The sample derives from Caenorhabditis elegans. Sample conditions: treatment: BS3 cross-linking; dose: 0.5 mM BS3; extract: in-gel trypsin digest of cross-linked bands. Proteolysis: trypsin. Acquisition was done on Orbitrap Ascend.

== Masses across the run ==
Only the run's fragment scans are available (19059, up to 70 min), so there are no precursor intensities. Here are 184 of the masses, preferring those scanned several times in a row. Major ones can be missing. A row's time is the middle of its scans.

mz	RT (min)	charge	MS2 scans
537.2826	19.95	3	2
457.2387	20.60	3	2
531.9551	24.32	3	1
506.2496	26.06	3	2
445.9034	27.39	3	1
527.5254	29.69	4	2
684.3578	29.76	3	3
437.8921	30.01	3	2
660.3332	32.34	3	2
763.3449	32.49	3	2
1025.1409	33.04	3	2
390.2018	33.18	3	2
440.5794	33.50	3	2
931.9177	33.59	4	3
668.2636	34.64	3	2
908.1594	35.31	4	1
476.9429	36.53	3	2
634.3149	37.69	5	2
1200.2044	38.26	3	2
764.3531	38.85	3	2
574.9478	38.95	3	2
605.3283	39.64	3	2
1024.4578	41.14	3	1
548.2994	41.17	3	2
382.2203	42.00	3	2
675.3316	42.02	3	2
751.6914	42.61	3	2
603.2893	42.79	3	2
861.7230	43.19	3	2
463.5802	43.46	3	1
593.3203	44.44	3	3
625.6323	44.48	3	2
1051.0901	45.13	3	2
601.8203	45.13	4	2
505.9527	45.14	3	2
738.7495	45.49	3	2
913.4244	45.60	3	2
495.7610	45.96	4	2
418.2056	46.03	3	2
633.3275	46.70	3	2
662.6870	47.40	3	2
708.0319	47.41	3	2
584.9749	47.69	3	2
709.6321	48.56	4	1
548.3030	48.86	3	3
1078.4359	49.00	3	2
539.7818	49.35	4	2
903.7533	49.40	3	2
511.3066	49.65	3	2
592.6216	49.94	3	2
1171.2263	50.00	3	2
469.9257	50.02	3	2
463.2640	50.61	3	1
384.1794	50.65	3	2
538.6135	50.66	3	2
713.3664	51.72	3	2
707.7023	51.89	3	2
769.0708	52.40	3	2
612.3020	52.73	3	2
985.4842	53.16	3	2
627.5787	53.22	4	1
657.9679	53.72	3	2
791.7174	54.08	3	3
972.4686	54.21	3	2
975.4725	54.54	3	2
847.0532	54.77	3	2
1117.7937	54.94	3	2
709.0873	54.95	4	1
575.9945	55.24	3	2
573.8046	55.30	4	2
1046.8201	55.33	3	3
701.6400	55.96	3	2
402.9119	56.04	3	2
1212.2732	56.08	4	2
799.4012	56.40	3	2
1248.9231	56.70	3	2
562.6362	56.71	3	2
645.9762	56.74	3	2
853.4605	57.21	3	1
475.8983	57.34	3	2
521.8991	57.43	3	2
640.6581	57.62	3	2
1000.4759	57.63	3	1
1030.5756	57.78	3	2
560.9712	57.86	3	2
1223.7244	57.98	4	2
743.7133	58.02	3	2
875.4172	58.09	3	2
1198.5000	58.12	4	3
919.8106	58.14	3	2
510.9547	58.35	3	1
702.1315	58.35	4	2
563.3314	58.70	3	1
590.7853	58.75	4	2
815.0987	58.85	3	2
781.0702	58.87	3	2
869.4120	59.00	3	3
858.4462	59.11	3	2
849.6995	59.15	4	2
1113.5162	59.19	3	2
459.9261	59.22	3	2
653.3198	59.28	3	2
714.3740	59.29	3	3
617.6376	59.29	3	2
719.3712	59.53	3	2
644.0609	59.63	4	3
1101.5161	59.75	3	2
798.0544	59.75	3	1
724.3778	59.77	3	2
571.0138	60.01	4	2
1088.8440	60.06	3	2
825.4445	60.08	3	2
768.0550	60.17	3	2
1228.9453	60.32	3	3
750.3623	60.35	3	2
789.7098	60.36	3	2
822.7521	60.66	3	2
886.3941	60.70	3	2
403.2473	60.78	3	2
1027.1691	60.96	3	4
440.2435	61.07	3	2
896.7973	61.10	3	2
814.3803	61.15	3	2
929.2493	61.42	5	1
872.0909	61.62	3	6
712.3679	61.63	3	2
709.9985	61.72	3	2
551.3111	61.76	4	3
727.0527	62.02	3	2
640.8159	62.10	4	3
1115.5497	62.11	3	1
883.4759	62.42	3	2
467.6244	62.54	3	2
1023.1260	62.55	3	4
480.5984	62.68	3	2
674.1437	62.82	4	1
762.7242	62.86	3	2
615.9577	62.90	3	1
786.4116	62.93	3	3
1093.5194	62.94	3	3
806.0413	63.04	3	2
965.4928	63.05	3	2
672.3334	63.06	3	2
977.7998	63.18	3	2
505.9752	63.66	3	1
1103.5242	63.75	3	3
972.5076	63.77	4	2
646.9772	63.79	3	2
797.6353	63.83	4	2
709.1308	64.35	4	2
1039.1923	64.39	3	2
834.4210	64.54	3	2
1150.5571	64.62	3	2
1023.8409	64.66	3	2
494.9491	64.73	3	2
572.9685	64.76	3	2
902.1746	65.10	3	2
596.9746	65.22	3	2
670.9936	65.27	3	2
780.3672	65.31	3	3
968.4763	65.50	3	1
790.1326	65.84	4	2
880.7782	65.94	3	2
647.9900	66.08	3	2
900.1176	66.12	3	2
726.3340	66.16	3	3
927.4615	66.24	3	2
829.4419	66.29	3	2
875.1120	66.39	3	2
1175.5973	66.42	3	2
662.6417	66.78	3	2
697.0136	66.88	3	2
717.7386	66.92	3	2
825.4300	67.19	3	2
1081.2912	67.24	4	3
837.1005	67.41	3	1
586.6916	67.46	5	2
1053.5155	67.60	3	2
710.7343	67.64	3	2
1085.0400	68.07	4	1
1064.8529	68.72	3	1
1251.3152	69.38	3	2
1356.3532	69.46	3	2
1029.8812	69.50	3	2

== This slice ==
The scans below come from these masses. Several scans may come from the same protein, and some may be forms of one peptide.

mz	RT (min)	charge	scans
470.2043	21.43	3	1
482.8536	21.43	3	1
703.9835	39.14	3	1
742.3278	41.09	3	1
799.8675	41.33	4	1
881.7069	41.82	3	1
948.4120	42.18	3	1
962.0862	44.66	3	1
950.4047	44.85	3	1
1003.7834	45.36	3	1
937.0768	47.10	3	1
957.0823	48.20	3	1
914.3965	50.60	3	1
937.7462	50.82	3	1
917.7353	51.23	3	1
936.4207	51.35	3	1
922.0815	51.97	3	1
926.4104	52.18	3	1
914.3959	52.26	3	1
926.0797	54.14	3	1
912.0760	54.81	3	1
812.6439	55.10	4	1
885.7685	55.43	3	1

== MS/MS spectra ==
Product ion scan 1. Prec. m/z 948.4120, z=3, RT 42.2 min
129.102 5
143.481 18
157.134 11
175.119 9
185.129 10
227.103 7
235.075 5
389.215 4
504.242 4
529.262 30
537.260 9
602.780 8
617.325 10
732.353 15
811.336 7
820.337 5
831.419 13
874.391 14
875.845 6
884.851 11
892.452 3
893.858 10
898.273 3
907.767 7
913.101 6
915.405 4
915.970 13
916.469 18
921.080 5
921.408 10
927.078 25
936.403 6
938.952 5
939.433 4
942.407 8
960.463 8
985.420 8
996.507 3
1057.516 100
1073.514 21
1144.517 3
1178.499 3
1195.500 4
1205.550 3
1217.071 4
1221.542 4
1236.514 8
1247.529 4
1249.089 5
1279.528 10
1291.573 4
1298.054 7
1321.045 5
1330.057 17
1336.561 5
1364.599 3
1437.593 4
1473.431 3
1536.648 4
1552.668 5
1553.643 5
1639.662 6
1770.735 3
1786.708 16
Assigned peaks: 175.119 (y1 +R), 389.215 (y3 +VD), 504.242 (y4 +D), 617.325 (y5 +L), 732.353 (y6 +D), 831.419 (y7 +V), 960.463 (y8 +E), 1057.516 (y9 +P), 529.262 (y9++), 602.780 (y10++ +M(+15.99)), 1291.573 (y11 +S), 985.420 (y17++), 1178.499 (y20++ +DDR), 1279.528 (y22++ +SD), 1330.057 (y23++ +T), 185.129 (b2 +AL), 874.391 (b8), 1221.542 (b11 +P(+15.99)YA), 1336.561 (b12 +D), 1639.662 (b15 +TDS), 820.337 (b15++), 1786.708 (b16 +M(+15.99)), 893.858 (b16++), 1247.529 (y22-CH4SO++), 1298.054 (y23-CH4SO++), 1321.045 (y23-H2O++), 811.336 (b15-H2O++), 884.851 (b16-H2O++), 157.134 (a2), 927.078 (precursor-CH4SO+++), 942.407 (precursor-H2O+++), 227.103 (internal-PE), 235.075 (internal-SM(+15.99))
Possible sequences: {"ALTSDDDRP(+15.99)YADTDSM(+15.99)PEVDLDVDR": 0.70}
From: Chromosome condensation protein dpy-27 (dpy-27, P48996), if the peptide is right

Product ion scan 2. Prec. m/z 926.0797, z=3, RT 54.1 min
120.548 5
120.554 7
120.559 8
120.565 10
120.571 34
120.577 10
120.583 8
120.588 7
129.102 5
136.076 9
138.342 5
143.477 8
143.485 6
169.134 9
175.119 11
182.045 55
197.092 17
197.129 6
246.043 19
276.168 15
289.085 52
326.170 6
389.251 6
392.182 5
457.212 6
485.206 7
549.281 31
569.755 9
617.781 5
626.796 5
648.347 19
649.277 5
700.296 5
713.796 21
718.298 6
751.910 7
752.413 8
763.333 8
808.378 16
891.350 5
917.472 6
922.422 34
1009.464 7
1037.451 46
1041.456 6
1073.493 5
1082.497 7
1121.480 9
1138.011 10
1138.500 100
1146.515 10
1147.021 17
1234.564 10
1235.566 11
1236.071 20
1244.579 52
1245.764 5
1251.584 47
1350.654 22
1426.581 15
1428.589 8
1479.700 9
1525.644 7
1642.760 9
Assigned peaks: 175.119 (y1 +R), 276.168 (y2 +T), 389.251 (y3 +I), 549.281 (y4 +C(+57.02)), 648.347 (y5 +V), 808.378 (y6 +C(+57.02)), 922.422 (y7 +N), 1037.451 (y8 +D), 1138.500 (y9 +T), 569.755 (y9++), 1251.584 (y10 +L), 1350.654 (y11 +V), 1479.700 (y12 +E), 1642.760 (y13 +Y), 1146.515 (y18++), 1244.579 (y20++ +PV), 289.085 (b2 +(+42.01)-DM), 485.206 (b4 +PV), 891.350 (b7 +ENY), 649.277 (b10++ +DKY), 1426.581 (b11 +E), 713.796 (b11++), 1525.644 (b12 +V), 763.333 (b12++), 1121.480 (y9-NH3), 1234.564 (y10-NH3), 617.781 (y10-NH3++), 1073.493 (y17-NH3++), 1138.011 (y18-NH3++), 1235.566 (y20-H2O++), 1236.071 (y20-NH3++), 457.212 (a4), 169.134 (internal-PV-CO), 197.129 (internal-PV), 326.170 (internal-PVE), 392.182 (internal-YEV), 136.076 (imm(Y)), 1147.021 (y18++ isotope)
Possible sequences: {"(+42.01)-DMPVENYDKYEVLTDNC(+57.02)VC(+57.02)ITR": 0.75}
From: Chromosome condensation protein dpy-27 (dpy-27, P48996), if the peptide is right

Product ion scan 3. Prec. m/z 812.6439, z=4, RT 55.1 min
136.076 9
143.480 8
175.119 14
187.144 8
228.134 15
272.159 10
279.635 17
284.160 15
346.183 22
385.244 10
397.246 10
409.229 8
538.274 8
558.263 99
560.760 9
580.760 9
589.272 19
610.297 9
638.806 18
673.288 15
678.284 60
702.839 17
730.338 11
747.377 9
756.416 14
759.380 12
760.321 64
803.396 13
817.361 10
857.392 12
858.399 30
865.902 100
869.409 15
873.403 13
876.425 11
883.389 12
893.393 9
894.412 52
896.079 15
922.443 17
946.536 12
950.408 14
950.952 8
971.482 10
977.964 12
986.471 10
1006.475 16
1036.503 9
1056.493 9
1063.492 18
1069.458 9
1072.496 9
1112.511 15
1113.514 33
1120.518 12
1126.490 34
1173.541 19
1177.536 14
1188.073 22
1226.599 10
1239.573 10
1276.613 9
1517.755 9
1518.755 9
Assigned peaks: 175.119 (y1 +R), 346.183 (y3 +GN), 558.263 (y5 +PD), 279.635 (y5++), 673.288 (y6 +D), 760.321 (y7 +S), 873.403 (y8 +I), 865.902 (y15++), 922.443 (y16++ +I), 986.471 (y17++ +Q), 950.408 (b7), 1063.492 (b8 +L), 1177.536 (b9 +N), 589.272 (b9++), 1276.613 (b10 +V), 638.806 (b10++), 702.839 (b11++ +Q), 1517.755 (b12 +I), 759.380 (b12++), 1188.073 (b19++), 857.392 (y15-NH3++), 977.964 (y17-NH3++), 580.760 (b9-NH3++), 228.134 (internal-LN), 730.338 (internal-PPKYED), 136.076 (imm(Y)), 1518.755 (b12 isotope)
Possible sequences: {"YDEK(+57.02)EDLLNVQIPPKYEDQISDPDGNR": 0.25, "YD(+57.02)EKEDLLNVQIPPKYEDQISDPDGNR": 0.10, "YDEKED(+57.02)LLNVQIPPKYEDQISDPDGNR": 0.10, "YDEKE(+57.02)DLLNVQIPPKYEDQISDPDGNR": 0.10}
From: Chromosome condensation protein dpy-27 (dpy-27, P48996), if the peptide is right

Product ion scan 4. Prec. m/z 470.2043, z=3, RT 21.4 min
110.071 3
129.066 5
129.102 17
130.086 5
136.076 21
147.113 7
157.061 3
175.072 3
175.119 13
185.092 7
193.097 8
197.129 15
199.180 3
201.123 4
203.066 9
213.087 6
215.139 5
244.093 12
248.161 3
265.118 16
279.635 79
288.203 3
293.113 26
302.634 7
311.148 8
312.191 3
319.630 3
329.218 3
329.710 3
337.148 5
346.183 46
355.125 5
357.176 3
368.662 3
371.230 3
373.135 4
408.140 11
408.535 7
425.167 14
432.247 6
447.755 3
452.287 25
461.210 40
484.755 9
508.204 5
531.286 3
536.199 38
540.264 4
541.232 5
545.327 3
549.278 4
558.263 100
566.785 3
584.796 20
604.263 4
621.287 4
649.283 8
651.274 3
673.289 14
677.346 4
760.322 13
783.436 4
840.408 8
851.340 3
Assigned peaks: 175.119 (y1 +R), 346.183 (y3 +GN), 461.210 (y4 +D), 558.263 (y5 +P), 279.635 (y5++), 673.289 (y6 +D), 337.148 (y6++), 760.322 (y7 +S), 293.113 (b2 +YE), 408.140 (b3 +D), 536.199 (b4 +Q), 649.283 (b5 +I), 851.340 (b7 +SD), 541.232 (y5-NH3), 265.118 (a2), 508.204 (a4), 621.287 (a5), 175.072 (internal-SD-CO), 185.092 (internal-DP-CO), 201.123 (internal-IS), 203.066 (internal-SD), 213.087 (internal-DP), 244.093 (internal-DQ), 355.125 (internal-EDQ-H2O), 357.176 (internal-DQI), 373.135 (internal-EDQ), 136.076 (imm(Y))
Possible sequences: {"YEDQISDPDGNR": 0.99}
From: Chromosome condensation protein dpy-27 (dpy-27, P48996)

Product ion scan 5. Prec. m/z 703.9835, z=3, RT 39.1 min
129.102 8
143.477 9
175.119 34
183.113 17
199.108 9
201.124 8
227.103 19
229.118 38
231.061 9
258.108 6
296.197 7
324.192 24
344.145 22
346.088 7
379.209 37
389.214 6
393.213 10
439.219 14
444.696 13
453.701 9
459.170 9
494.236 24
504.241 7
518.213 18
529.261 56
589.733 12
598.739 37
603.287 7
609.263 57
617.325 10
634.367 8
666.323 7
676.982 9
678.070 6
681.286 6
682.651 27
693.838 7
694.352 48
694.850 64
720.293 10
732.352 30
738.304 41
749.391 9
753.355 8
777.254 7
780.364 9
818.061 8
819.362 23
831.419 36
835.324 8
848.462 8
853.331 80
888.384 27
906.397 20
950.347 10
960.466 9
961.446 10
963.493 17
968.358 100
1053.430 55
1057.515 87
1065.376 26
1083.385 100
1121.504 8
Assigned peaks: 175.119 (y1 +R), 389.214 (y3 +VD), 504.241 (y4 +D), 617.325 (y5 +L), 732.352 (y6 +D), 831.419 (y7 +V), 960.466 (y8 +E), 1057.515 (y9 +P), 529.261 (y9++), 603.287 (b5), 819.362 (b7 +TD), 906.397 (b8 +S), 453.701 (b8++), 1053.430 (b9 +M(+15.99)), 888.384 (b8-H2O), 444.696 (b8-H2O++), 518.213 (b9-H2O++), 681.286 (b12-NH3++), 738.304 (b13-H2O++), 682.651 (precursor-CH4SO+++), 344.145 (internal-EVD)
Possible sequences: {"RPYADTDSM(+15.99)PEVDLDVDR": 0.99}
From: Chromosome condensation protein dpy-27 (dpy-27, P48996)

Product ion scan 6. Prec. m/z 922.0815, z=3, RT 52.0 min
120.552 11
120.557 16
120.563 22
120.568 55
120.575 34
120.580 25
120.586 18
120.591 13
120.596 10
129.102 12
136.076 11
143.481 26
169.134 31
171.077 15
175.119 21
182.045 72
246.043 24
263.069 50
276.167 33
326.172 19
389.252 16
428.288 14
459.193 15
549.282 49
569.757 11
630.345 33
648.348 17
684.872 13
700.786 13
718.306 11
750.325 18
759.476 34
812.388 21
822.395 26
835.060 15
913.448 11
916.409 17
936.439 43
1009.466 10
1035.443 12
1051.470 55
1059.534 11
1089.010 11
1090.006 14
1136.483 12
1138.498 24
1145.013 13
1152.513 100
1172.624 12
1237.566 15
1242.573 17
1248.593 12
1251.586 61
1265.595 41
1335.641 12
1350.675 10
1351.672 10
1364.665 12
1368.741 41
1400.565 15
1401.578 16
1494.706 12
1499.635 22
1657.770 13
Assigned peaks: 175.119 (y1 +R), 276.167 (y2 +T), 389.252 (y3 +I), 549.282 (y4 +C(+57.02)), 648.348 (y5 +V), 822.395 (y6 +C(+71.04)), 936.439 (y7 +N), 1051.470 (y8 +D), 1152.513 (y9 +T), 1265.595 (y10 +L), 1364.665 (y11 +V), 1089.010 (y17++), 1251.586 (y20++ +PVE), 263.069 (b2 +DM(+15.99)), 459.193 (b4 +PV), 1400.565 (b11), 700.786 (b11++), 1499.635 (b12 +V), 750.325 (b12++), 630.345 (y5-H2O), 1145.013 (y18-NH3++), 1242.573 (y20-H2O++), 916.409 (precursor-NH3+++), 326.172 (internal-PVE), 718.306 (internal-PVENYD), 136.076 (imm(Y)), 1401.578 (b11 isotope)
Possible sequences: {"DM(+15.99)PVENYDKYEVLTDNC(+71.04)VC(+57.02)ITR": 0.90}
From: Chromosome condensation protein dpy-27 (dpy-27, P48996)

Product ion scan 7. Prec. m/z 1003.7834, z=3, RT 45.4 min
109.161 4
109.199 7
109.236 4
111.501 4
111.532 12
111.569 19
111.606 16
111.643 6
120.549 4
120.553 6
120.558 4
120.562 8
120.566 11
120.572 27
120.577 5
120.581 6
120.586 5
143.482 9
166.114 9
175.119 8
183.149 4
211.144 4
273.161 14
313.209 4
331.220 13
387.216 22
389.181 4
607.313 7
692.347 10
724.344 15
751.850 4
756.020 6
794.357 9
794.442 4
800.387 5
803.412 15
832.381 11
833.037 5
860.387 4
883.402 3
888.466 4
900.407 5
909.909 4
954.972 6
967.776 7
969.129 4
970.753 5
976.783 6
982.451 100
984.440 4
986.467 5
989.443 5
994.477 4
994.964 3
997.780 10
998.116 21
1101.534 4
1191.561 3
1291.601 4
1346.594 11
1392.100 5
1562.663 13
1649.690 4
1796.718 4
Assigned peaks: 175.119 (y1 +R), 331.220 (y2 +R), 166.114 (y2++), 273.161 (y4++ +VD), 387.216 (y6++ +LD), 607.313 (y10++), 724.344 (y12++ +SM(+15.99)), 832.381 (y14++ +TD), 211.144 (b2 +(+26.02)-AL), 900.407 (b8), 1346.594 (b12), 1562.663 (b14 +TD), 1649.690 (b15 +S), 1796.718 (b16 +M(+15.99)), 313.209 (y2-H2O), 692.347 (y12-CH4SO++), 800.387 (y14-CH4SO++), 183.149 (a2), 982.451 (precursor-CH4SO+++), 997.780 (precursor-H2O+++), 998.116 (precursor-NH3+++)
Possible sequences: {"(+26.02)-ALTSDDDRPYADTDSM(+15.99)PEVDLDVDRR": 0.40}
From: Chromosome condensation protein dpy-27 (dpy-27, P48996), if the peptide is right

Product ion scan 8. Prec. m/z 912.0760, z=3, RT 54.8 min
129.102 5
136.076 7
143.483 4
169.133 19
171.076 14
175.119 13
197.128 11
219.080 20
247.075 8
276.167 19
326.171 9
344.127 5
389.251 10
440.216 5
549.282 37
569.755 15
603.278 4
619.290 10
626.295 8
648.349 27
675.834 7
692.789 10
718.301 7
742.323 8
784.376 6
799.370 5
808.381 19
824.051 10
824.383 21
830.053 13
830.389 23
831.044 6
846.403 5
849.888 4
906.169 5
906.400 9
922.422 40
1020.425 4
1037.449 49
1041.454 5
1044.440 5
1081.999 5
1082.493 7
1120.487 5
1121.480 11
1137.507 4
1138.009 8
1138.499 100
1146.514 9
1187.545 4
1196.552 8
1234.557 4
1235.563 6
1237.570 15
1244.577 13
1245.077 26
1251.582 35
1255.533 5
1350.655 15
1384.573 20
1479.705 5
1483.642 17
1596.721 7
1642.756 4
Relative to scan 6, the neutral mass is about 30.02 Da lighter. Recurring here: scan 6's y1, y2, y3, y4 and y5.
Assigned peaks: 175.119 (y1 +R), 276.167 (y2 +T), 389.251 (y3 +I), 549.282 (y4 +C(+57.02)), 648.349 (y5 +V), 808.381 (y6 +C(+57.02)), 922.422 (y7 +N), 1037.449 (y8 +D), 1138.499 (y9 +T), 569.755 (y9++), 1251.582 (y10 +L), 626.295 (y10++), 1350.655 (y11 +V), 675.834 (y11++), 1479.705 (y12 +E), 1642.756 (y13 +Y), 1081.999 (y17++), 1146.514 (y18++ +E), 1244.577 (y20++ +PV), 830.053 (y20+++), 247.075 (b2 +DM), 344.127 (b3 +P), 1255.533 (b10), 1384.573 (b11 +E), 692.789 (b11++), 1483.642 (b12 +V), 742.323 (b12++), 1596.721 (b13 +L), 1020.425 (y8-NH3), 1120.487 (y9-H2O), 1121.480 (y9-NH3), 1234.557 (y10-NH3), 1137.507 (y18-H2O++), 1138.009 (y18-NH3++), 1187.545 (y19-NH3++), 1235.563 (y20-H2O++), 219.080 (a2), 906.400 (precursor-NH3+++), 169.133 (internal-PV-CO), 197.128 (internal-PV), 326.171 (internal-PVE), 440.216 (internal-PVEN), 603.278 (internal-PVENY), 718.301 (internal-PVENYD), 136.076 (imm(Y)), 830.389 (y20+++ isotope), 1082.493 (y17++ isotope), 1245.077 (y20++ isotope)
Possible sequences: {"DMPVENYDKYEVLTDNC(+57.02)VC(+57.02)ITR": 0.99}
From: Chromosome condensation protein dpy-27 (dpy-27, P48996)

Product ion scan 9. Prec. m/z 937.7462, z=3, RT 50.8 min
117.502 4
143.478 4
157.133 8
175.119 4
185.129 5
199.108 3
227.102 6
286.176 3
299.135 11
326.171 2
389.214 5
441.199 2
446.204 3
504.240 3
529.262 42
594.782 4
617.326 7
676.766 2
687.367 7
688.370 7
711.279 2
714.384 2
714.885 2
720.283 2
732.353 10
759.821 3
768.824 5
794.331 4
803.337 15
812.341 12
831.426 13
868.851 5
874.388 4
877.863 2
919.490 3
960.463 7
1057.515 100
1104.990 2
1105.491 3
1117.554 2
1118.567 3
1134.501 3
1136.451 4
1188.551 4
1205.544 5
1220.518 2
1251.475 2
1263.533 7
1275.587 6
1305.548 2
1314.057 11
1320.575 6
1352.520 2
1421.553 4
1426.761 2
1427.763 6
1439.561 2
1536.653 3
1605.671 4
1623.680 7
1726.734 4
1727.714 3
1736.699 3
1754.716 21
Compared with scan 5, the neutral mass is about 701.29 Da heavier. Shared peaks include that scan's y3, y4, y5, y6, y7, y8, y9 and y9++. Shifted by that mass: scan 5's b9 to 1754.716 (b16 here).
Assigned peaks: 175.119 (y1 +R), 389.214 (y3 +VD), 504.240 (y4 +D), 617.326 (y5 +L), 732.353 (y6 +D), 831.426 (y7 +V), 960.463 (y8 +E), 1057.515 (y9 +P), 529.262 (y9++), 1188.551 (y10 +M), 594.782 (y10++), 1275.587 (y11 +S), 1104.990 (y19++), 1263.533 (y22++ +SDD), 1314.057 (y23++ +T), 185.129 (b2 +AL), 286.176 (b3 +T), 874.388 (b8), 1134.501 (b10 +PY), 1205.544 (b11 +A), 1320.575 (b12 +D), 1536.653 (b14 +TD), 768.824 (b14++), 1623.680 (b15 +S), 812.341 (b15++), 1754.716 (b16 +M), 877.863 (b16++), 1305.548 (y23-NH3++), 759.821 (b14-H2O++), 1605.671 (b15-H2O), 803.337 (b15-H2O++), 1736.699 (b16-H2O), 868.851 (b16-H2O++), 157.133 (a2), 1726.734 (a16), 199.108 (internal-PE-CO), 227.102 (internal-PE), 326.171 (internal-PEV), 441.199 (internal-PEVD), 1105.491 (y19++ isotope)
Possible sequences: {"ALTSDDDRPYADTDSMPEVDLDVDR": 0.99}
From: Chromosome condensation protein dpy-27 (dpy-27, P48996)

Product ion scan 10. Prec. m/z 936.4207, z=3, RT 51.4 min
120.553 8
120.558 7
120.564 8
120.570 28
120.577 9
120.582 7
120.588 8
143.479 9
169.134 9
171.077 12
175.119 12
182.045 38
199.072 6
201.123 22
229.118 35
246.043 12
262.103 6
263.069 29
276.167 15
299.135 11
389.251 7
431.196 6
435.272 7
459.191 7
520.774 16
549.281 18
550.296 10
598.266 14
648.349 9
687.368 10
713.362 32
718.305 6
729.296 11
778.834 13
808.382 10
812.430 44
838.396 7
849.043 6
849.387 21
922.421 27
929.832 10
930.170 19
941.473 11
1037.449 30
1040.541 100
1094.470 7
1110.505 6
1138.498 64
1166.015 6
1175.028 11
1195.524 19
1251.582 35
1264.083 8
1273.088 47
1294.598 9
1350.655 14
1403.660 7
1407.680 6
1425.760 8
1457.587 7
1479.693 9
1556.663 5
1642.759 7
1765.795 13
Assigned peaks: 175.119 (y1 +R), 276.167 (y2 +T), 389.251 (y3 +I), 549.281 (y4 +C(+57.02)), 648.349 (y5 +V), 808.382 (y6 +C(+57.02)), 922.421 (y7 +N), 1037.449 (y8 +D), 1138.498 (y9 +T), 1251.582 (y10 +L), 1350.655 (y11 +V), 1479.693 (y12 +E), 1642.759 (y13 +Y), 1110.505 (y17++), 1175.028 (y18++ +E), 1273.088 (y20++ +PV), 263.069 (b2 +DM(+15.99)), 459.191 (b4 +PV), 1457.587 (b11), 729.296 (b11++), 1556.663 (b12 +V), 778.834 (b12++), 1166.015 (y18-H2O++), 1264.083 (y20-H2O++), 199.072 (b2-CH4SO), 431.196 (a4), 718.305 (internal-PVENYD)
Possible sequences: {"DM(+15.99)PVENYDK(+57.02)YEVLTDNC(+57.02)VC(+57.02)ITR": 0.25, "DM(+15.99)PVENYD(+57.02)KYEVLTDNC(+57.02)VC(+57.02)ITR": 0.10}
From: Chromosome condensation protein dpy-27 (dpy-27, P48996), if the peptide is right

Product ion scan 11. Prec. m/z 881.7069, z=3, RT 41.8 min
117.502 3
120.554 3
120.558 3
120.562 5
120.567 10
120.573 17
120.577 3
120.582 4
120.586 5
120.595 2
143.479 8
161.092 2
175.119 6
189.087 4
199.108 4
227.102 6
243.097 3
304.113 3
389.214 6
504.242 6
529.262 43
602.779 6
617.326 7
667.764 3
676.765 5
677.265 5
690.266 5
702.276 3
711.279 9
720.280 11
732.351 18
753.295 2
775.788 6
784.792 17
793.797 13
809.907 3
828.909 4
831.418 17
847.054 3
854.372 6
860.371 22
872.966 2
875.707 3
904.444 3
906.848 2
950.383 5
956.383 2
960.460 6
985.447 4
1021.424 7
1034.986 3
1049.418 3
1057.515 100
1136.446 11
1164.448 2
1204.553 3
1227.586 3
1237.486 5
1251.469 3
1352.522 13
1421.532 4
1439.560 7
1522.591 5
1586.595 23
Compared with scan 5, the neutral mass is about 533.17 Da heavier. Shared peaks include scan 5's y3, y4, y5, y6, y7, y8, y9 and y9++. Shifted by that mass, divided by the ion's charge: that scan's b5 to 1136.446 (b10 here), b7 to 1352.522 (b12 here), b8 to 1439.560 (b13 here), b8++ to 720.280 (b13++ here), b9 to 1586.595 (b14 here).
Assigned peaks: 175.119 (y1 +R), 389.214 (y3 +VD), 504.242 (y4 +D), 617.326 (y5 +L), 732.351 (y6 +D), 831.418 (y7 +V), 960.460 (y8 +E), 1057.515 (y9 +P), 529.262 (y9++), 1204.553 (y10 +M(+15.99)), 602.779 (y10++), 189.087 (b2 +TS), 304.113 (b3 +D), 690.266 (b6 +DDR), 950.383 (b8 +PY), 1021.424 (b9 +A), 1136.446 (b10 +D), 1237.486 (b11 +T), 1352.522 (b12 +D), 676.765 (b12++), 1439.560 (b13 +S), 720.280 (b13++), 1586.595 (b14 +M(+15.99)), 793.797 (b14++), 906.848 (b16++ +PE), 956.383 (b17++ +V), 1227.586 (y11-CH4SO), 667.764 (b12-H2O++), 1421.532 (b13-H2O), 711.279 (b13-H2O++), 1522.591 (b14-CH4SO), 784.792 (b14-H2O++), 161.092 (a2), 860.371 (precursor-CH4SO+++), 875.707 (precursor-H2O+++), 199.108 (internal-PE-CO), 227.102 (internal-PE), 677.265 (b12++ isotope)
Possible sequences: {"TSDDDRPYADTDSM(+15.99)PEVDLDVDR": 0.99}
From: Chromosome condensation protein dpy-27 (dpy-27, P48996)

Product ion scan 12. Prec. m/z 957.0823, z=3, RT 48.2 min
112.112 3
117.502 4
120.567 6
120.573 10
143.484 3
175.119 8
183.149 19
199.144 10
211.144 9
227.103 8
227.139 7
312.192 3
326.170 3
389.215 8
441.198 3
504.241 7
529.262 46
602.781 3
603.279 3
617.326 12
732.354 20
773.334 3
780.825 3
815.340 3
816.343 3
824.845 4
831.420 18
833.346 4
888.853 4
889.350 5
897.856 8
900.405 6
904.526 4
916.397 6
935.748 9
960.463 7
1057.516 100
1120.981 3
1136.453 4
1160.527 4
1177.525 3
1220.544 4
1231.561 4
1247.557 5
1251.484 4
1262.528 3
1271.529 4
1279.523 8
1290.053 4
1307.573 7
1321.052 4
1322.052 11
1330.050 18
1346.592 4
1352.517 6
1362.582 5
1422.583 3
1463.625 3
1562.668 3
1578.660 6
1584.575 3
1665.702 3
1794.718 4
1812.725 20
Compared with scan 9, this peptide measures about 58.01 Da heavier. The peaks in common include scan 9's y3, y4, y5, y6, y7, y8, y9 and y9++. Shifted by that mass: scan 9's b16 to 1812.725.
Assigned peaks: 175.119 (y1 +R), 389.215 (y3 +VD), 504.241 (y4 +D), 617.326 (y5 +L), 732.354 (y6 +D), 831.420 (y7 +V), 960.463 (y8 +E), 1057.516 (y9 +P), 529.262 (y9++), 602.781 (y10++ +M(+15.99)), 1271.529 (y22++), 1322.052 (y23++ +T), 227.139 (b2 +(+42.01)-AL), 916.397 (b8), 1247.557 (b11 +PYA), 1362.582 (b12 +D), 1463.625 (b13 +T), 1578.660 (b14 +D), 1665.702 (b15 +S), 833.346 (b15++), 1812.725 (b16 +M(+15.99)), 1262.528 (y22-H2O++), 1290.053 (y23-CH4SO++), 780.825 (b14-H2O++), 1794.718 (b16-H2O), 897.856 (b16-H2O++), 199.144 (a2), 935.748 (precursor-CH4SO+++), 227.103 (internal-PE), 326.170 (internal-PEV), 441.198 (internal-PEVD), 603.279 (y10++ isotope)
Possible sequences: {"(+42.01)-ALTSDDDRPYADTDSM(+15.99)PEVDLDVDR": 0.75}
From: Chromosome condensation protein dpy-27 (dpy-27, P48996), if the peptide is right

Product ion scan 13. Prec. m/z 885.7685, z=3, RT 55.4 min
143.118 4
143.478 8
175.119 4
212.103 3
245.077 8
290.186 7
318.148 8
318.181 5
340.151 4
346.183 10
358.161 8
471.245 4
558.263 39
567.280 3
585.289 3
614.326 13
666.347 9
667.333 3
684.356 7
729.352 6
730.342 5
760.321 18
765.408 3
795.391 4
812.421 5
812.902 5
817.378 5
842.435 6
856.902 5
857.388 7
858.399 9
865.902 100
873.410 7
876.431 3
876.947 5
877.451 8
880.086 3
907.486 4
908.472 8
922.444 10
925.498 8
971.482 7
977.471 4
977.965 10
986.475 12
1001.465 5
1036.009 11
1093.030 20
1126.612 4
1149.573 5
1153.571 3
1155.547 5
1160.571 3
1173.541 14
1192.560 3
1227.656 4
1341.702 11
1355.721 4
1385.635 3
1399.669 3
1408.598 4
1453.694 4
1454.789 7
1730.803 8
Compared with scan 4, the neutral mass is about 1246.69 Da heavier. The peaks in common include scan 4's y1, y3, y5 and y7.
Assigned peaks: 175.119 (y1 +R), 346.183 (y3 +GN), 558.263 (y5 +PD), 760.321 (y7 +SD), 873.410 (y8 +I), 1001.465 (y9 +Q), 1408.598 (y12 +YED), 817.378 (y14++ +PK), 1730.803 (y15 +P), 865.902 (y15++), 922.444 (y16++ +I), 986.475 (y17++ +Q), 1036.009 (y18++ +V), 1093.030 (y19++ +N), 1149.573 (y20++ +L), 245.077 (b2 +ED), 358.161 (b3 +L), 471.245 (b4 +L), 585.289 (b5 +N), 684.356 (b6 +V), 812.421 (b7 +Q), 925.498 (b8 +I), 856.902 (y15-H2O++), 857.388 (y15-NH3++), 977.471 (y17-H2O++), 977.965 (y17-NH3++), 340.151 (b3-H2O), 567.280 (b5-H2O), 666.347 (b6-H2O), 667.333 (b6-NH3), 795.391 (b7-NH3), 907.486 (b8-H2O), 908.472 (b8-NH3), 880.086 (precursor-NH3+++), 730.342 (internal-PPKYED)
Possible sequences: {"EDLLNVQIPPKYEDQISDPDGNR": 0.99}
From: Chromosome condensation protein dpy-27 (dpy-27, P48996)

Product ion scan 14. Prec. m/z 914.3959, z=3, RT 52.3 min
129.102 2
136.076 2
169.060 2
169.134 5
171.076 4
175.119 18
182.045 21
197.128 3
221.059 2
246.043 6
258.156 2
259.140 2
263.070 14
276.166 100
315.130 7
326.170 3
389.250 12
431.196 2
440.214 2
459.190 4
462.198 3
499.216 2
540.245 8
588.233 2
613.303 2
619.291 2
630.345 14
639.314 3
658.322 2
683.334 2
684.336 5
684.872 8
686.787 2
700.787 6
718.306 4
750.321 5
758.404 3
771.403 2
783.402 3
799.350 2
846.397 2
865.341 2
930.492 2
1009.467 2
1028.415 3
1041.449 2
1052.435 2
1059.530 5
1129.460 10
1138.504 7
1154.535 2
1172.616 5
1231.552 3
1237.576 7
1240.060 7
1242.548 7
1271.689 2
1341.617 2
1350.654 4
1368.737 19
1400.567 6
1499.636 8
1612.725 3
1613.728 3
Compared with scan 8, this peptide measures about 6.96 Da heavier. Shared peaks include scan 8's y1, y2 and y3.
Assigned peaks: 175.119 (y1 +R), 276.166 (y2 +T), 389.250 (y3 +I), 540.245 (y4 +C(+47.98)), 639.314 (y5 +V), 799.350 (y6 +C(+57.02)), 1028.415 (y8 +DN), 1129.460 (y9 +T), 1242.548 (y10 +L), 1341.617 (y11 +V), 1240.060 (y20++), 263.070 (b2 +DM(+15.99)), 459.190 (b4 +PV), 588.233 (b5 +E), 865.341 (b7 +NY), 1400.567 (b11), 700.787 (b11++), 1499.636 (b12 +V), 750.321 (b12++), 1612.725 (b13 +L), 258.156 (y2-H2O), 259.140 (y2-NH3), 1231.552 (y20-NH3++), 431.196 (a4), 169.134 (internal-PV-CO), 197.128 (internal-PV), 326.170 (internal-PVE), 440.214 (internal-PVEN), 718.306 (internal-PVENYD), 136.076 (imm(Y)), 1613.728 (b13 isotope)
Possible sequences: {"DM(+15.99)PVENYDKYEVLTDNC(+57.02)VC(+47.98)ITR": 0.90}
From: Chromosome condensation protein dpy-27 (dpy-27, P48996)

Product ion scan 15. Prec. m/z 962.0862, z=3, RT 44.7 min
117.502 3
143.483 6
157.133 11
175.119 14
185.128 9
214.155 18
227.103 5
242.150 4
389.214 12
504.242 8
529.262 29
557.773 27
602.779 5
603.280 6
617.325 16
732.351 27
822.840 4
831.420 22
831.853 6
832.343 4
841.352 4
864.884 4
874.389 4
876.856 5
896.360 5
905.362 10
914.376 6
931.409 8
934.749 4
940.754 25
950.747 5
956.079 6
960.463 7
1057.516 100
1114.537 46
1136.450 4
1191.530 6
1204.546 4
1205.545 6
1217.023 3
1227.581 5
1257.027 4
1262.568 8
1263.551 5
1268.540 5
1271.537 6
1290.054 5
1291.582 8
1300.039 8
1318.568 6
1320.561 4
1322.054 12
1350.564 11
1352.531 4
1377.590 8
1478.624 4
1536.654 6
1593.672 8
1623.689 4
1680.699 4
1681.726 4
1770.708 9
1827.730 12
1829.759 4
Assigned peaks: 175.119 (y1 +R), 389.214 (y3 +VD), 504.242 (y4 +D), 617.325 (y5 +L), 732.351 (y6 +D), 831.420 (y7 +V), 960.463 (y8 +E), 1057.516 (y9 +P), 529.262 (y9++), 1204.546 (y10 +M(+15.99)), 602.779 (y10++), 1291.582 (y11 +S), 1271.537 (y22++), 1322.054 (y23++ +T), 242.150 (b2 +(+57.02)-AL), 931.409 (b8), 1191.530 (b10 +PY), 1262.568 (b11 +A), 1377.590 (b12 +D), 1593.672 (b14 +TD), 1680.699 (b15 +S), 1827.730 (b16 +M(+15.99)), 914.376 (b16++), 1227.581 (y11-CH4SO), 1290.054 (y23-CH4SO++), 831.853 (b15-H2O++), 832.343 (b15-NH3++), 905.362 (b16-H2O++), 214.155 (a2), 940.754 (precursor-CH4SO+++), 956.079 (precursor-H2O+++), 227.103 (internal-PE), 603.280 (y10++ isotope), 1205.545 (y10 isotope)
Possible sequences: {"(+57.02)-ALTSDDDRPYADTDSM(+15.99)PEVDLDVDR": 0.15, "ALTSDDD(+57.02)RPYADTDSM(+15.99)PEVDLDVDR": 0.15, "ALTSD(+57.02)DDRPYADTDSM(+15.99)PEVDLDVDR": 0.15, "ALTSDD(+57.02)DRPYADTDSM(+15.99)PEVDLDVDR": 0.15}
From: Chromosome condensation protein dpy-27 (dpy-27, P48996), if the peptide is right

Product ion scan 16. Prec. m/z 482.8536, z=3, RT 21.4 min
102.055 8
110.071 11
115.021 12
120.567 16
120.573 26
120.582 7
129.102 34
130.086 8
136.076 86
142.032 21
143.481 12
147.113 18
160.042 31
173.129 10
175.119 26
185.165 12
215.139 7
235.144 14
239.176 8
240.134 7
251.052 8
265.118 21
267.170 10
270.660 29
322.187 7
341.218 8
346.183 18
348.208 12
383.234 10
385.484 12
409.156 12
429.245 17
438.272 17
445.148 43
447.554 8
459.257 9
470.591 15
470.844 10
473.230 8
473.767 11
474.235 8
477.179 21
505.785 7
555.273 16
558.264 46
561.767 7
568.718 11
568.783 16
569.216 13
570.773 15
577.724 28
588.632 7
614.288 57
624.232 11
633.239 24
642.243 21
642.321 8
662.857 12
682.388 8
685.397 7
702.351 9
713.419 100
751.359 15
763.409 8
Assigned peaks: 175.119 (y1 +R), 346.183 (y3 +GN), 558.264 (y5 +PD), 577.724 (y10++), 385.484 (y10+++), 642.243 (y11++ +E), 568.718 (y10-H2O++), 633.239 (y11-H2O++), 265.118 (a2), 477.179 (precursor-NH3+++), 102.055 (imm(E)), 136.076 (imm(Y)), 569.216 (y10-H2O++ isotope)
Possible sequences: {"YEDQISDPDGNR plus a calcium ion in place of two protons (+37.947 Da), site not determined": 0.40}
From: Chromosome condensation protein dpy-27 (dpy-27, P48996), if the peptide is right

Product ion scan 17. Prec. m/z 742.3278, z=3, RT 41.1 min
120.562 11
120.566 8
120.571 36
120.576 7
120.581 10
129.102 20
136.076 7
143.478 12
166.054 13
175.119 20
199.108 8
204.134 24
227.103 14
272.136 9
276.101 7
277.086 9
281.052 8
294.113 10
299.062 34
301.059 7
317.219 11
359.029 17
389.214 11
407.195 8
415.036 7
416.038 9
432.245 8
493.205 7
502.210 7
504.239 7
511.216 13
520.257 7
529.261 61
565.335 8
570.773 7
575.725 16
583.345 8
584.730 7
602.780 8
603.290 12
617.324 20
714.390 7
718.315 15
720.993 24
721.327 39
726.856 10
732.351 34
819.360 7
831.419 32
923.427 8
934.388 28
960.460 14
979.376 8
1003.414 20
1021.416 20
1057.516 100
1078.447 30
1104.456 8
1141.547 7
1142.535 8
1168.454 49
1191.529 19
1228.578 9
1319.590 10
Compared with scan 5, this peptide measures about 115.03 Da heavier. Shared peaks include that scan's y3, y4, y5, y6, y7, y8, y9 and y9++. Moved by the same mass, divided by the ion's charge: scan 5's b5 to 718.315 (b6 here), b7 to 934.388 (b8 here), b8 to 1021.416 (b9 here), b8++ to 511.216 (b9++ here), b9 to 1168.454 (b10 here).
Assigned peaks: 175.119 (y1 +R), 389.214 (y3 +VD), 504.239 (y4 +D), 617.324 (y5 +L), 732.351 (y6 +D), 831.419 (y7 +V), 960.460 (y8 +E), 1057.516 (y9 +P), 529.261 (y9++), 602.780 (y10++ +M(+15.99)), 272.136 (b2 +DR), 603.290 (b5 +PYA), 718.315 (b6 +D), 819.360 (b7 +T), 934.388 (b8 +D), 1021.416 (b9 +S), 511.216 (b9++), 1168.454 (b10 +M(+15.99)), 584.730 (b10++), 520.257 (y9-H2O++), 1003.414 (b9-H2O), 502.210 (b9-H2O++), 1104.456 (b10-CH4SO), 575.725 (b10-H2O++), 720.993 (precursor-CH4SO+++), 199.108 (internal-PE-CO), 227.103 (internal-PE), 136.076 (imm(Y)), 721.327 (precursor-CH4SO+++ isotope)
Possible sequences: {"DRPYADTDSM(+15.99)PEVDLDVDR": 0.99}
From: Chromosome condensation protein dpy-27 (dpy-27, P48996)

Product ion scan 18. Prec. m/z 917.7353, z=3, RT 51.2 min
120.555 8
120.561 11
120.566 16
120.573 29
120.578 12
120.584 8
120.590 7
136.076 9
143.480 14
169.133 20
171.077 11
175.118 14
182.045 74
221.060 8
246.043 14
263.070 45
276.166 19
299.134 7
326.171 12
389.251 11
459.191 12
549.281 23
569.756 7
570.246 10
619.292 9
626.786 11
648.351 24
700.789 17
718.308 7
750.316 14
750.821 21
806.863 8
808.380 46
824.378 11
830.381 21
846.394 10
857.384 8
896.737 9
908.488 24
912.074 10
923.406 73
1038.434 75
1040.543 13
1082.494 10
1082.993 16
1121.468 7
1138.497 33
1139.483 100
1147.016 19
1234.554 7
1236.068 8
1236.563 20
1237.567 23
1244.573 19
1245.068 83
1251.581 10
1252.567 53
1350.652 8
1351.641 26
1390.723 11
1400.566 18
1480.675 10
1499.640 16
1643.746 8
Against scan 14, the neutral mass is about 10.02 Da heavier. Shared peaks include that scan's b4, b11, b11++, b12, b12++, y1, y2 and y3. Shifted by that mass, divided by the ion's charge: that scan's y8 to 1038.434, y9 to 1139.483, y10 to 1252.567, y11 to 1351.641, y20++ to 1245.068.
Assigned peaks: 175.118 (y1 +R), 276.166 (y2 +T), 389.251 (y3 +I), 549.281 (y4 +C(+57.02)), 648.351 (y5 +V), 808.380 (y6 +C(+57.02)), 923.406 (y7 +N(+0.98)), 1038.434 (y8 +D), 1139.483 (y9 +T), 570.246 (y9++), 1252.567 (y10 +L), 626.786 (y10++), 1351.641 (y11 +V), 1480.675 (y12 +E), 1643.746 (y13 +Y), 1082.494 (y17++), 1147.016 (y18++ +E), 1245.068 (y20++ +PV), 830.381 (y20+++), 263.070 (b2 +DM(+15.99)), 459.191 (b4 +PV), 1400.566 (b11), 700.789 (b11++), 1499.640 (b12 +V), 750.316 (b12++), 806.863 (b13++ +L), 857.384 (b14++ +T), 1121.468 (y9-H2O), 1234.554 (y10-H2O), 1138.497 (y18-NH3++), 1236.068 (y20-H2O++), 1236.563 (y20-NH3++), 326.171 (internal-PVE), 718.308 (internal-PVENYD), 136.076 (imm(Y)), 750.821 (b12++ isotope), 1082.993 (y17++ isotope)
Possible sequences: {"DM(+15.99)PVENYDKYEVLTDN(+0.98)C(+57.02)VC(+57.02)ITR": 0.99}
From: Chromosome condensation protein dpy-27 (dpy-27, P48996)

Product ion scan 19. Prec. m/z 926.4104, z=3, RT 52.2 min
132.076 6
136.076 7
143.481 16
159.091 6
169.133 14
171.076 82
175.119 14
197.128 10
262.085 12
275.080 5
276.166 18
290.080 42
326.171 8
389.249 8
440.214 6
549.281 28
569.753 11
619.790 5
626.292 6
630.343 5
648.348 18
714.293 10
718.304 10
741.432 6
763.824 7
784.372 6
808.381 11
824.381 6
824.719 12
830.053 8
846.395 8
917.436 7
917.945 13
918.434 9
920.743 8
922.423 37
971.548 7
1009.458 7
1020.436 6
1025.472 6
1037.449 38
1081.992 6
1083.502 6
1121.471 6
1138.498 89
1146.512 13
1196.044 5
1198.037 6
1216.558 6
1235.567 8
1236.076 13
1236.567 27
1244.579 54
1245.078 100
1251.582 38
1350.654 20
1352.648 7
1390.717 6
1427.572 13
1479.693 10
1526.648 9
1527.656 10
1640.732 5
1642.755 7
Relative to scan 8, the neutral mass is about 43.00 Da heavier. Shared peaks include that scan's y10++, y11, y12, y13, y17++, y18++, y20++ and y20+++. Shifted by that mass, divided by the ion's charge: scan 8's b2 to 290.080, b11 to 1427.572, b11++ to 714.293, b12 to 1526.648, b12++ to 763.824.
Assigned peaks: 175.119 (y1 +R), 276.166 (y2 +T), 389.249 (y3 +I), 549.281 (y4 +C(+57.02)), 648.348 (y5 +V), 808.381 (y6 +C(+57.02)), 922.423 (y7 +N), 1037.449 (y8 +D), 1138.498 (y9 +T), 569.753 (y9++), 1251.582 (y10 +L), 626.292 (y10++), 1350.654 (y11 +V), 1479.693 (y12 +E), 1642.755 (y13 +Y), 1081.992 (y17++), 1146.512 (y18++ +E), 1196.044 (y19++ +V), 1244.579 (y20++ +P), 830.053 (y20+++), 290.080 (b2 +(+43.01)-DM), 1427.572 (b11), 714.293 (b11++), 1526.648 (b12 +V), 763.824 (b12++), 630.343 (y5-H2O), 1121.471 (y9-NH3), 1235.567 (y20-H2O++), 1236.076 (y20-NH3++), 262.085 (a2), 920.743 (precursor-NH3+++), 169.133 (internal-PV-CO), 197.128 (internal-PV), 275.080 (internal-NC(+57.02)), 326.171 (internal-PVE), 440.214 (internal-PVEN), 718.304 (internal-PVENYD), 136.076 (imm(Y)), 1236.567 (y20-NH3++ isotope), 1245.078 (y20++ isotope), 1527.656 (b12 isotope)
Possible sequences: {"(+43.01)-DMPVENYDKYEVLTDNC(+57.02)VC(+57.02)ITR": 0.70}
From: Chromosome condensation protein dpy-27 (dpy-27, P48996), if the peptide is right

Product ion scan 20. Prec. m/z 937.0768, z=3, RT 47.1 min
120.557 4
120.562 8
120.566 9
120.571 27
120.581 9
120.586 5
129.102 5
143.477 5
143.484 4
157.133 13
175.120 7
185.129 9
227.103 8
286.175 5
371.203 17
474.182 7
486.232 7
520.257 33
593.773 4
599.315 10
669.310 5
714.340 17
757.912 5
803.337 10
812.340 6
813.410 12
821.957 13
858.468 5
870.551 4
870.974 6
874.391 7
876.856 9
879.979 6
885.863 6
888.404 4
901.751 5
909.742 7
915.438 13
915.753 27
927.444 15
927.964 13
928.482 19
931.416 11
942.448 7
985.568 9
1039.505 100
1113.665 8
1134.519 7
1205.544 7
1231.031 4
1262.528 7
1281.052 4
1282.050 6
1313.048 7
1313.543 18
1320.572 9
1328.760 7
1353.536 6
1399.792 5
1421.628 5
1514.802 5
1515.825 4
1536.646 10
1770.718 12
Relative to scan 9, the neutral mass is about 2.01 Da lighter. Shared peaks include scan 9's b3, b8, b10, b11, b12, b14, b15++ and y1. Moved by the same mass, divided by the ion's charge: scan 9's y10++ to 593.773, y22++ to 1262.528, y23++ to 1313.048.
Assigned peaks: 175.120 (y1 +R), 371.203 (y3 +VD(-18.01)), 486.232 (y4 +D), 599.315 (y5 +L), 714.340 (y6 +D), 813.410 (y7 +V), 942.448 (y8 +E), 1039.505 (y9 +P), 520.257 (y9++), 593.773 (y10++ +M(+15.99)), 1262.528 (y22++), 1313.048 (y23++ +T), 185.129 (b2 +AL), 286.175 (b3 +T), 874.391 (b8), 1134.519 (b10 +PY), 1205.544 (b11 +A), 1320.572 (b12 +D), 1421.628 (b13 +T), 1536.646 (b14 +D), 812.340 (b15++ +S), 1770.718 (b16 +M(+15.99)), 885.863 (b16++), 1281.052 (y23-CH4SO++), 803.337 (b15-H2O++), 876.856 (b16-H2O++), 157.133 (a2), 227.103 (internal-PE), 669.310 (internal-PEVDLD), 1313.543 (y23++ isotope)
Possible sequences: {"ALTSDDDRPYADTDSM(+15.99)PEVDLDVD(-18.01)R": 0.85}
From: Chromosome condensation protein dpy-27 (dpy-27, P48996)

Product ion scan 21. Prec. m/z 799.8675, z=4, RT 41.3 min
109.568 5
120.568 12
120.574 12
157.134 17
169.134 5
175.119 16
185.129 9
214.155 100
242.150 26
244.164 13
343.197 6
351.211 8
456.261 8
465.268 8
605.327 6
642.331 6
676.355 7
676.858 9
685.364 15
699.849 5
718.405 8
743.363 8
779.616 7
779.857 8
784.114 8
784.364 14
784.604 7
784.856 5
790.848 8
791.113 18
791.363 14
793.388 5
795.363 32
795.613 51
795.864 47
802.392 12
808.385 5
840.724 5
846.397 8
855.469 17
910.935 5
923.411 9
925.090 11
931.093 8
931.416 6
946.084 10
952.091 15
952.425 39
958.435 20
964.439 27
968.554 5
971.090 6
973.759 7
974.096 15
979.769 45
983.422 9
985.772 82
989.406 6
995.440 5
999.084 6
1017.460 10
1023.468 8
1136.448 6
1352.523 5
Assigned peaks: 175.119 (y1 +R), 244.164 (y3++ +RR), 351.211 (y5++ +VD), 465.268 (y7++ +LD), 685.364 (y11++), 802.392 (y13++ +SM(+15.99)), 846.397 (y21+++), 952.091 (y24+++ +SDD), 985.772 (y25+++ +T), 1023.468 (y26+++ +L), 242.150 (b2 +(+57.02)-AL), 343.197 (b3 +T), 931.416 (b8), 456.261 (y7-H2O++), 676.355 (y11-H2O++), 793.388 (y13-H2O++), 214.155 (a2), 795.363 (precursor-H2O++++), 795.613 (precursor-NH3++++), 676.858 (y11-H2O++ isotope), 795.864 (precursor-NH3++++ isotope), 952.425 (y24+++ isotope)
Possible sequences: {"(+57.02)-ALTSDDDRPYADTDSM(+15.99)PEVDLDVDRRR": 0.35}
From: Chromosome condensation protein dpy-27 (dpy-27, P48996), if the peptide is right

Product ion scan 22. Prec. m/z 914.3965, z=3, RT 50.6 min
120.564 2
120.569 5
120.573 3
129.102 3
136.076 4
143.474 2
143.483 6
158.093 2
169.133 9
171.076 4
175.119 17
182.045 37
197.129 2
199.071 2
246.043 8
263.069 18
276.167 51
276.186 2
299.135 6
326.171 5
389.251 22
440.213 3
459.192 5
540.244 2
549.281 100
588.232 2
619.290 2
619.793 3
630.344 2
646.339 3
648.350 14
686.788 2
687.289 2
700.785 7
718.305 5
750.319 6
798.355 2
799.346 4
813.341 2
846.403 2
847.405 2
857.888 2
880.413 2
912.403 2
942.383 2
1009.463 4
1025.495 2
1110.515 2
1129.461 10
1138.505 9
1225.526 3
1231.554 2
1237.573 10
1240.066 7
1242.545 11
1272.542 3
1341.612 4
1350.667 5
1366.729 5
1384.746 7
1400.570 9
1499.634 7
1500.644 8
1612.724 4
Same precursor as scan 14, but 2 min earlier. A modification may sit on another residue here, which would move the fragments between the two sites. Shared peaks include scan 14's y1, y2, y3, y6, y9, y10, y11 and y20++.
Assigned peaks: 175.119 (y1 +R), 276.167 (y2 +T), 389.251 (y3 +I), 549.281 (y4 +C(+57.02)), 648.350 (y5 +V), 799.346 (y6 +C(+47.98)), 1129.461 (y9 +TDN), 1242.545 (y10 +L), 1341.612 (y11 +V), 1240.066 (y20++), 263.069 (b2 +DM(+15.99)), 459.192 (b4 +PV), 588.232 (b5 +E), 1400.570 (b11), 700.785 (b11++), 1499.634 (b12 +V), 750.319 (b12++), 1612.724 (b13 +L), 158.093 (y1-NH3), 630.344 (y5-H2O), 1225.526 (y10-NH3), 1231.554 (y20-NH3++), 199.071 (b2-CH4SO), 798.355 (b13-NH3++), 169.133 (internal-PV-CO), 197.129 (internal-PV), 326.171 (internal-PVE), 440.213 (internal-PVEN), 718.305 (internal-PVENYD), 136.076 (imm(Y)), 1500.644 (b12 isotope)
Possible sequences: {"DM(+15.99)PVENYDKYEVLTDNC(+47.98)VC(+57.02)ITR": 0.90}
From: Chromosome condensation protein dpy-27 (dpy-27, P48996)

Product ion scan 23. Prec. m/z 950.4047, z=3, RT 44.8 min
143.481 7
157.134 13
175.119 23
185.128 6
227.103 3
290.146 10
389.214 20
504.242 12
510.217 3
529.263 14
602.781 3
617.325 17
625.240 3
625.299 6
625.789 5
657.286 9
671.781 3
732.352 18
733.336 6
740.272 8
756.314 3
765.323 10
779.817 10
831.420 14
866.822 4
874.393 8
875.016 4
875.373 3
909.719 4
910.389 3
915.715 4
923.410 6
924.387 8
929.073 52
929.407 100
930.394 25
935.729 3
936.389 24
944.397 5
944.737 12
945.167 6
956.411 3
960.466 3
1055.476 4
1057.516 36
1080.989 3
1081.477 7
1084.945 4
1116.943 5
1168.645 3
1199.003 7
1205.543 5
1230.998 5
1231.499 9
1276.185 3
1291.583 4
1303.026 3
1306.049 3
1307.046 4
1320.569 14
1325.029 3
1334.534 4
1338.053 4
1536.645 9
Relative to scan 9, the neutral mass is about 37.98 Da heavier. The peaks in common include that scan's y3, y4, y5, y6, y7, y8, y9 and y9++.
Assigned peaks: 175.119 (y1 +R), 290.146 (y2 +D), 389.214 (y3 +V), 504.242 (y4 +D), 617.325 (y5 +L), 732.352 (y6 +D), 831.420 (y7 +V), 960.466 (y8 +E), 1057.516 (y9 +P), 529.263 (y9++), 602.781 (y10++ +M(+15.99)), 1291.583 (y11 +S), 765.323 (y13++ +TD(+21.98)), 185.128 (b2 +AL), 874.393 (b8), 1205.543 (b11 +PYA), 1320.569 (b12 +D), 779.817 (b14++ +TD(+21.98)), 1116.943 (b20++), 1230.998 (b22++ +LD), 1338.053 (b24++ +VD), 756.314 (y13-H2O++), 157.134 (a2), 929.073 (precursor-CH4SO+++), 944.397 (precursor-H2O+++), 944.737 (precursor-NH3+++), 227.103 (internal-PE), 929.407 (precursor-CH4SO+++ isotope), 1231.499 (b22++ isotope)
Possible sequences: {"ALTSDDDRPYADTDSM(+15.99)PEVDLDVDR, carrying a sodium ion in place of a proton (+21.982 Da) at an undetermined site": 0.90}
From: Chromosome condensation protein dpy-27 (dpy-27, P48996)

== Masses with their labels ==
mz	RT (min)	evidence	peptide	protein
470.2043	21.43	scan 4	YEDQISDPDGNR	dpy-27
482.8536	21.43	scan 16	YEDQISDPDGNR with a calcium ion in place of two protons (+37.947 Da); the site is not settled (only a guess)	dpy-27, if the peptide is right
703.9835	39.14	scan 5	RPYADTDSM(+15.99)PEVDLDVDR	dpy-27
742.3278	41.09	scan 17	DRPYADTDSM(+15.99)PEVDLDVDR	dpy-27
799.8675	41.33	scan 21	(+57.02)-ALTSDDDRPYADTDSM(+15.99)PEVDLDVDRRR (only a guess)	dpy-27, if the peptide is right
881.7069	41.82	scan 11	TSDDDRPYADTDSM(+15.99)PEVDLDVDR	dpy-27
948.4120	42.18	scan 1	ALTSDDDRP(+15.99)YADTDSM(+15.99)PEVDLDVDR (uncertain)	dpy-27, if the peptide is right
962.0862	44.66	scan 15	(+57.02)-ALTSDDDRPYADTDSM(+15.99)PEVDLDVDR (only a guess)	dpy-27, if the peptide is right
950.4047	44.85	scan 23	ALTSDDDRPYADTDSM(+15.99)PEVDLDVDR with a sodium ion in place of a proton (+21.982 Da); the site is not settled	dpy-27
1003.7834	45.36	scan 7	(+26.02)-ALTSDDDRPYADTDSM(+15.99)PEVDLDVDRR (only a guess)	dpy-27, if the peptide is right
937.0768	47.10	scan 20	ALTSDDDRPYADTDSM(+15.99)PEVDLDVD(-18.01)R	dpy-27
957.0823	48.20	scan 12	(+42.01)-ALTSDDDRPYADTDSM(+15.99)PEVDLDVDR (uncertain)	dpy-27, if the peptide is right
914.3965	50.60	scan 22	DM(+15.99)PVENYDKYEVLTDNC(+47.98)VC(+57.02)ITR	dpy-27
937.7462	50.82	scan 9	ALTSDDDRPYADTDSMPEVDLDVDR	dpy-27
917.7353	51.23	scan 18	DM(+15.99)PVENYDKYEVLTDN(+0.98)C(+57.02)VC(+57.02)ITR	dpy-27
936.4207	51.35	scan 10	DM(+15.99)PVENYDK(+57.02)YEVLTDNC(+57.02)VC(+57.02)ITR (only a guess)	dpy-27, if the peptide is right
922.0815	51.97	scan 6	DM(+15.99)PVENYDKYEVLTDNC(+71.04)VC(+57.02)ITR	dpy-27
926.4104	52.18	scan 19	(+43.01)-DMPVENYDKYEVLTDNC(+57.02)VC(+57.02)ITR (uncertain)	dpy-27, if the peptide is right
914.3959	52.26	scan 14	DM(+15.99)PVENYDKYEVLTDNC(+57.02)VC(+47.98)ITR	dpy-27
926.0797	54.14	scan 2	(+42.01)-DMPVENYDKYEVLTDNC(+57.02)VC(+57.02)ITR (uncertain)	dpy-27, if the peptide is right
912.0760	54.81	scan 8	DMPVENYDKYEVLTDNC(+57.02)VC(+57.02)ITR	dpy-27
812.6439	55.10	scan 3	YDEK(+57.02)EDLLNVQIPPKYEDQISDPDGNR (only a guess)	dpy-27, if the peptide is right
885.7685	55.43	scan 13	EDLLNVQIPPKYEDQISDPDGNR	dpy-27

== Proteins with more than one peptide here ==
- Scans 4, 5, 6, 8, 9, 11, 13, 14, 17, 18, 20, 22 and 23: 7 peptides of Chromosome condensation protein dpy-27 (dpy-27, P48996). These scans cover residues 8-32, 68-90 and 175-196 of its 1469 residues. Scans 1, 2, 3, 7, 10, 12, 15, 16, 19 and 21 may belong here too.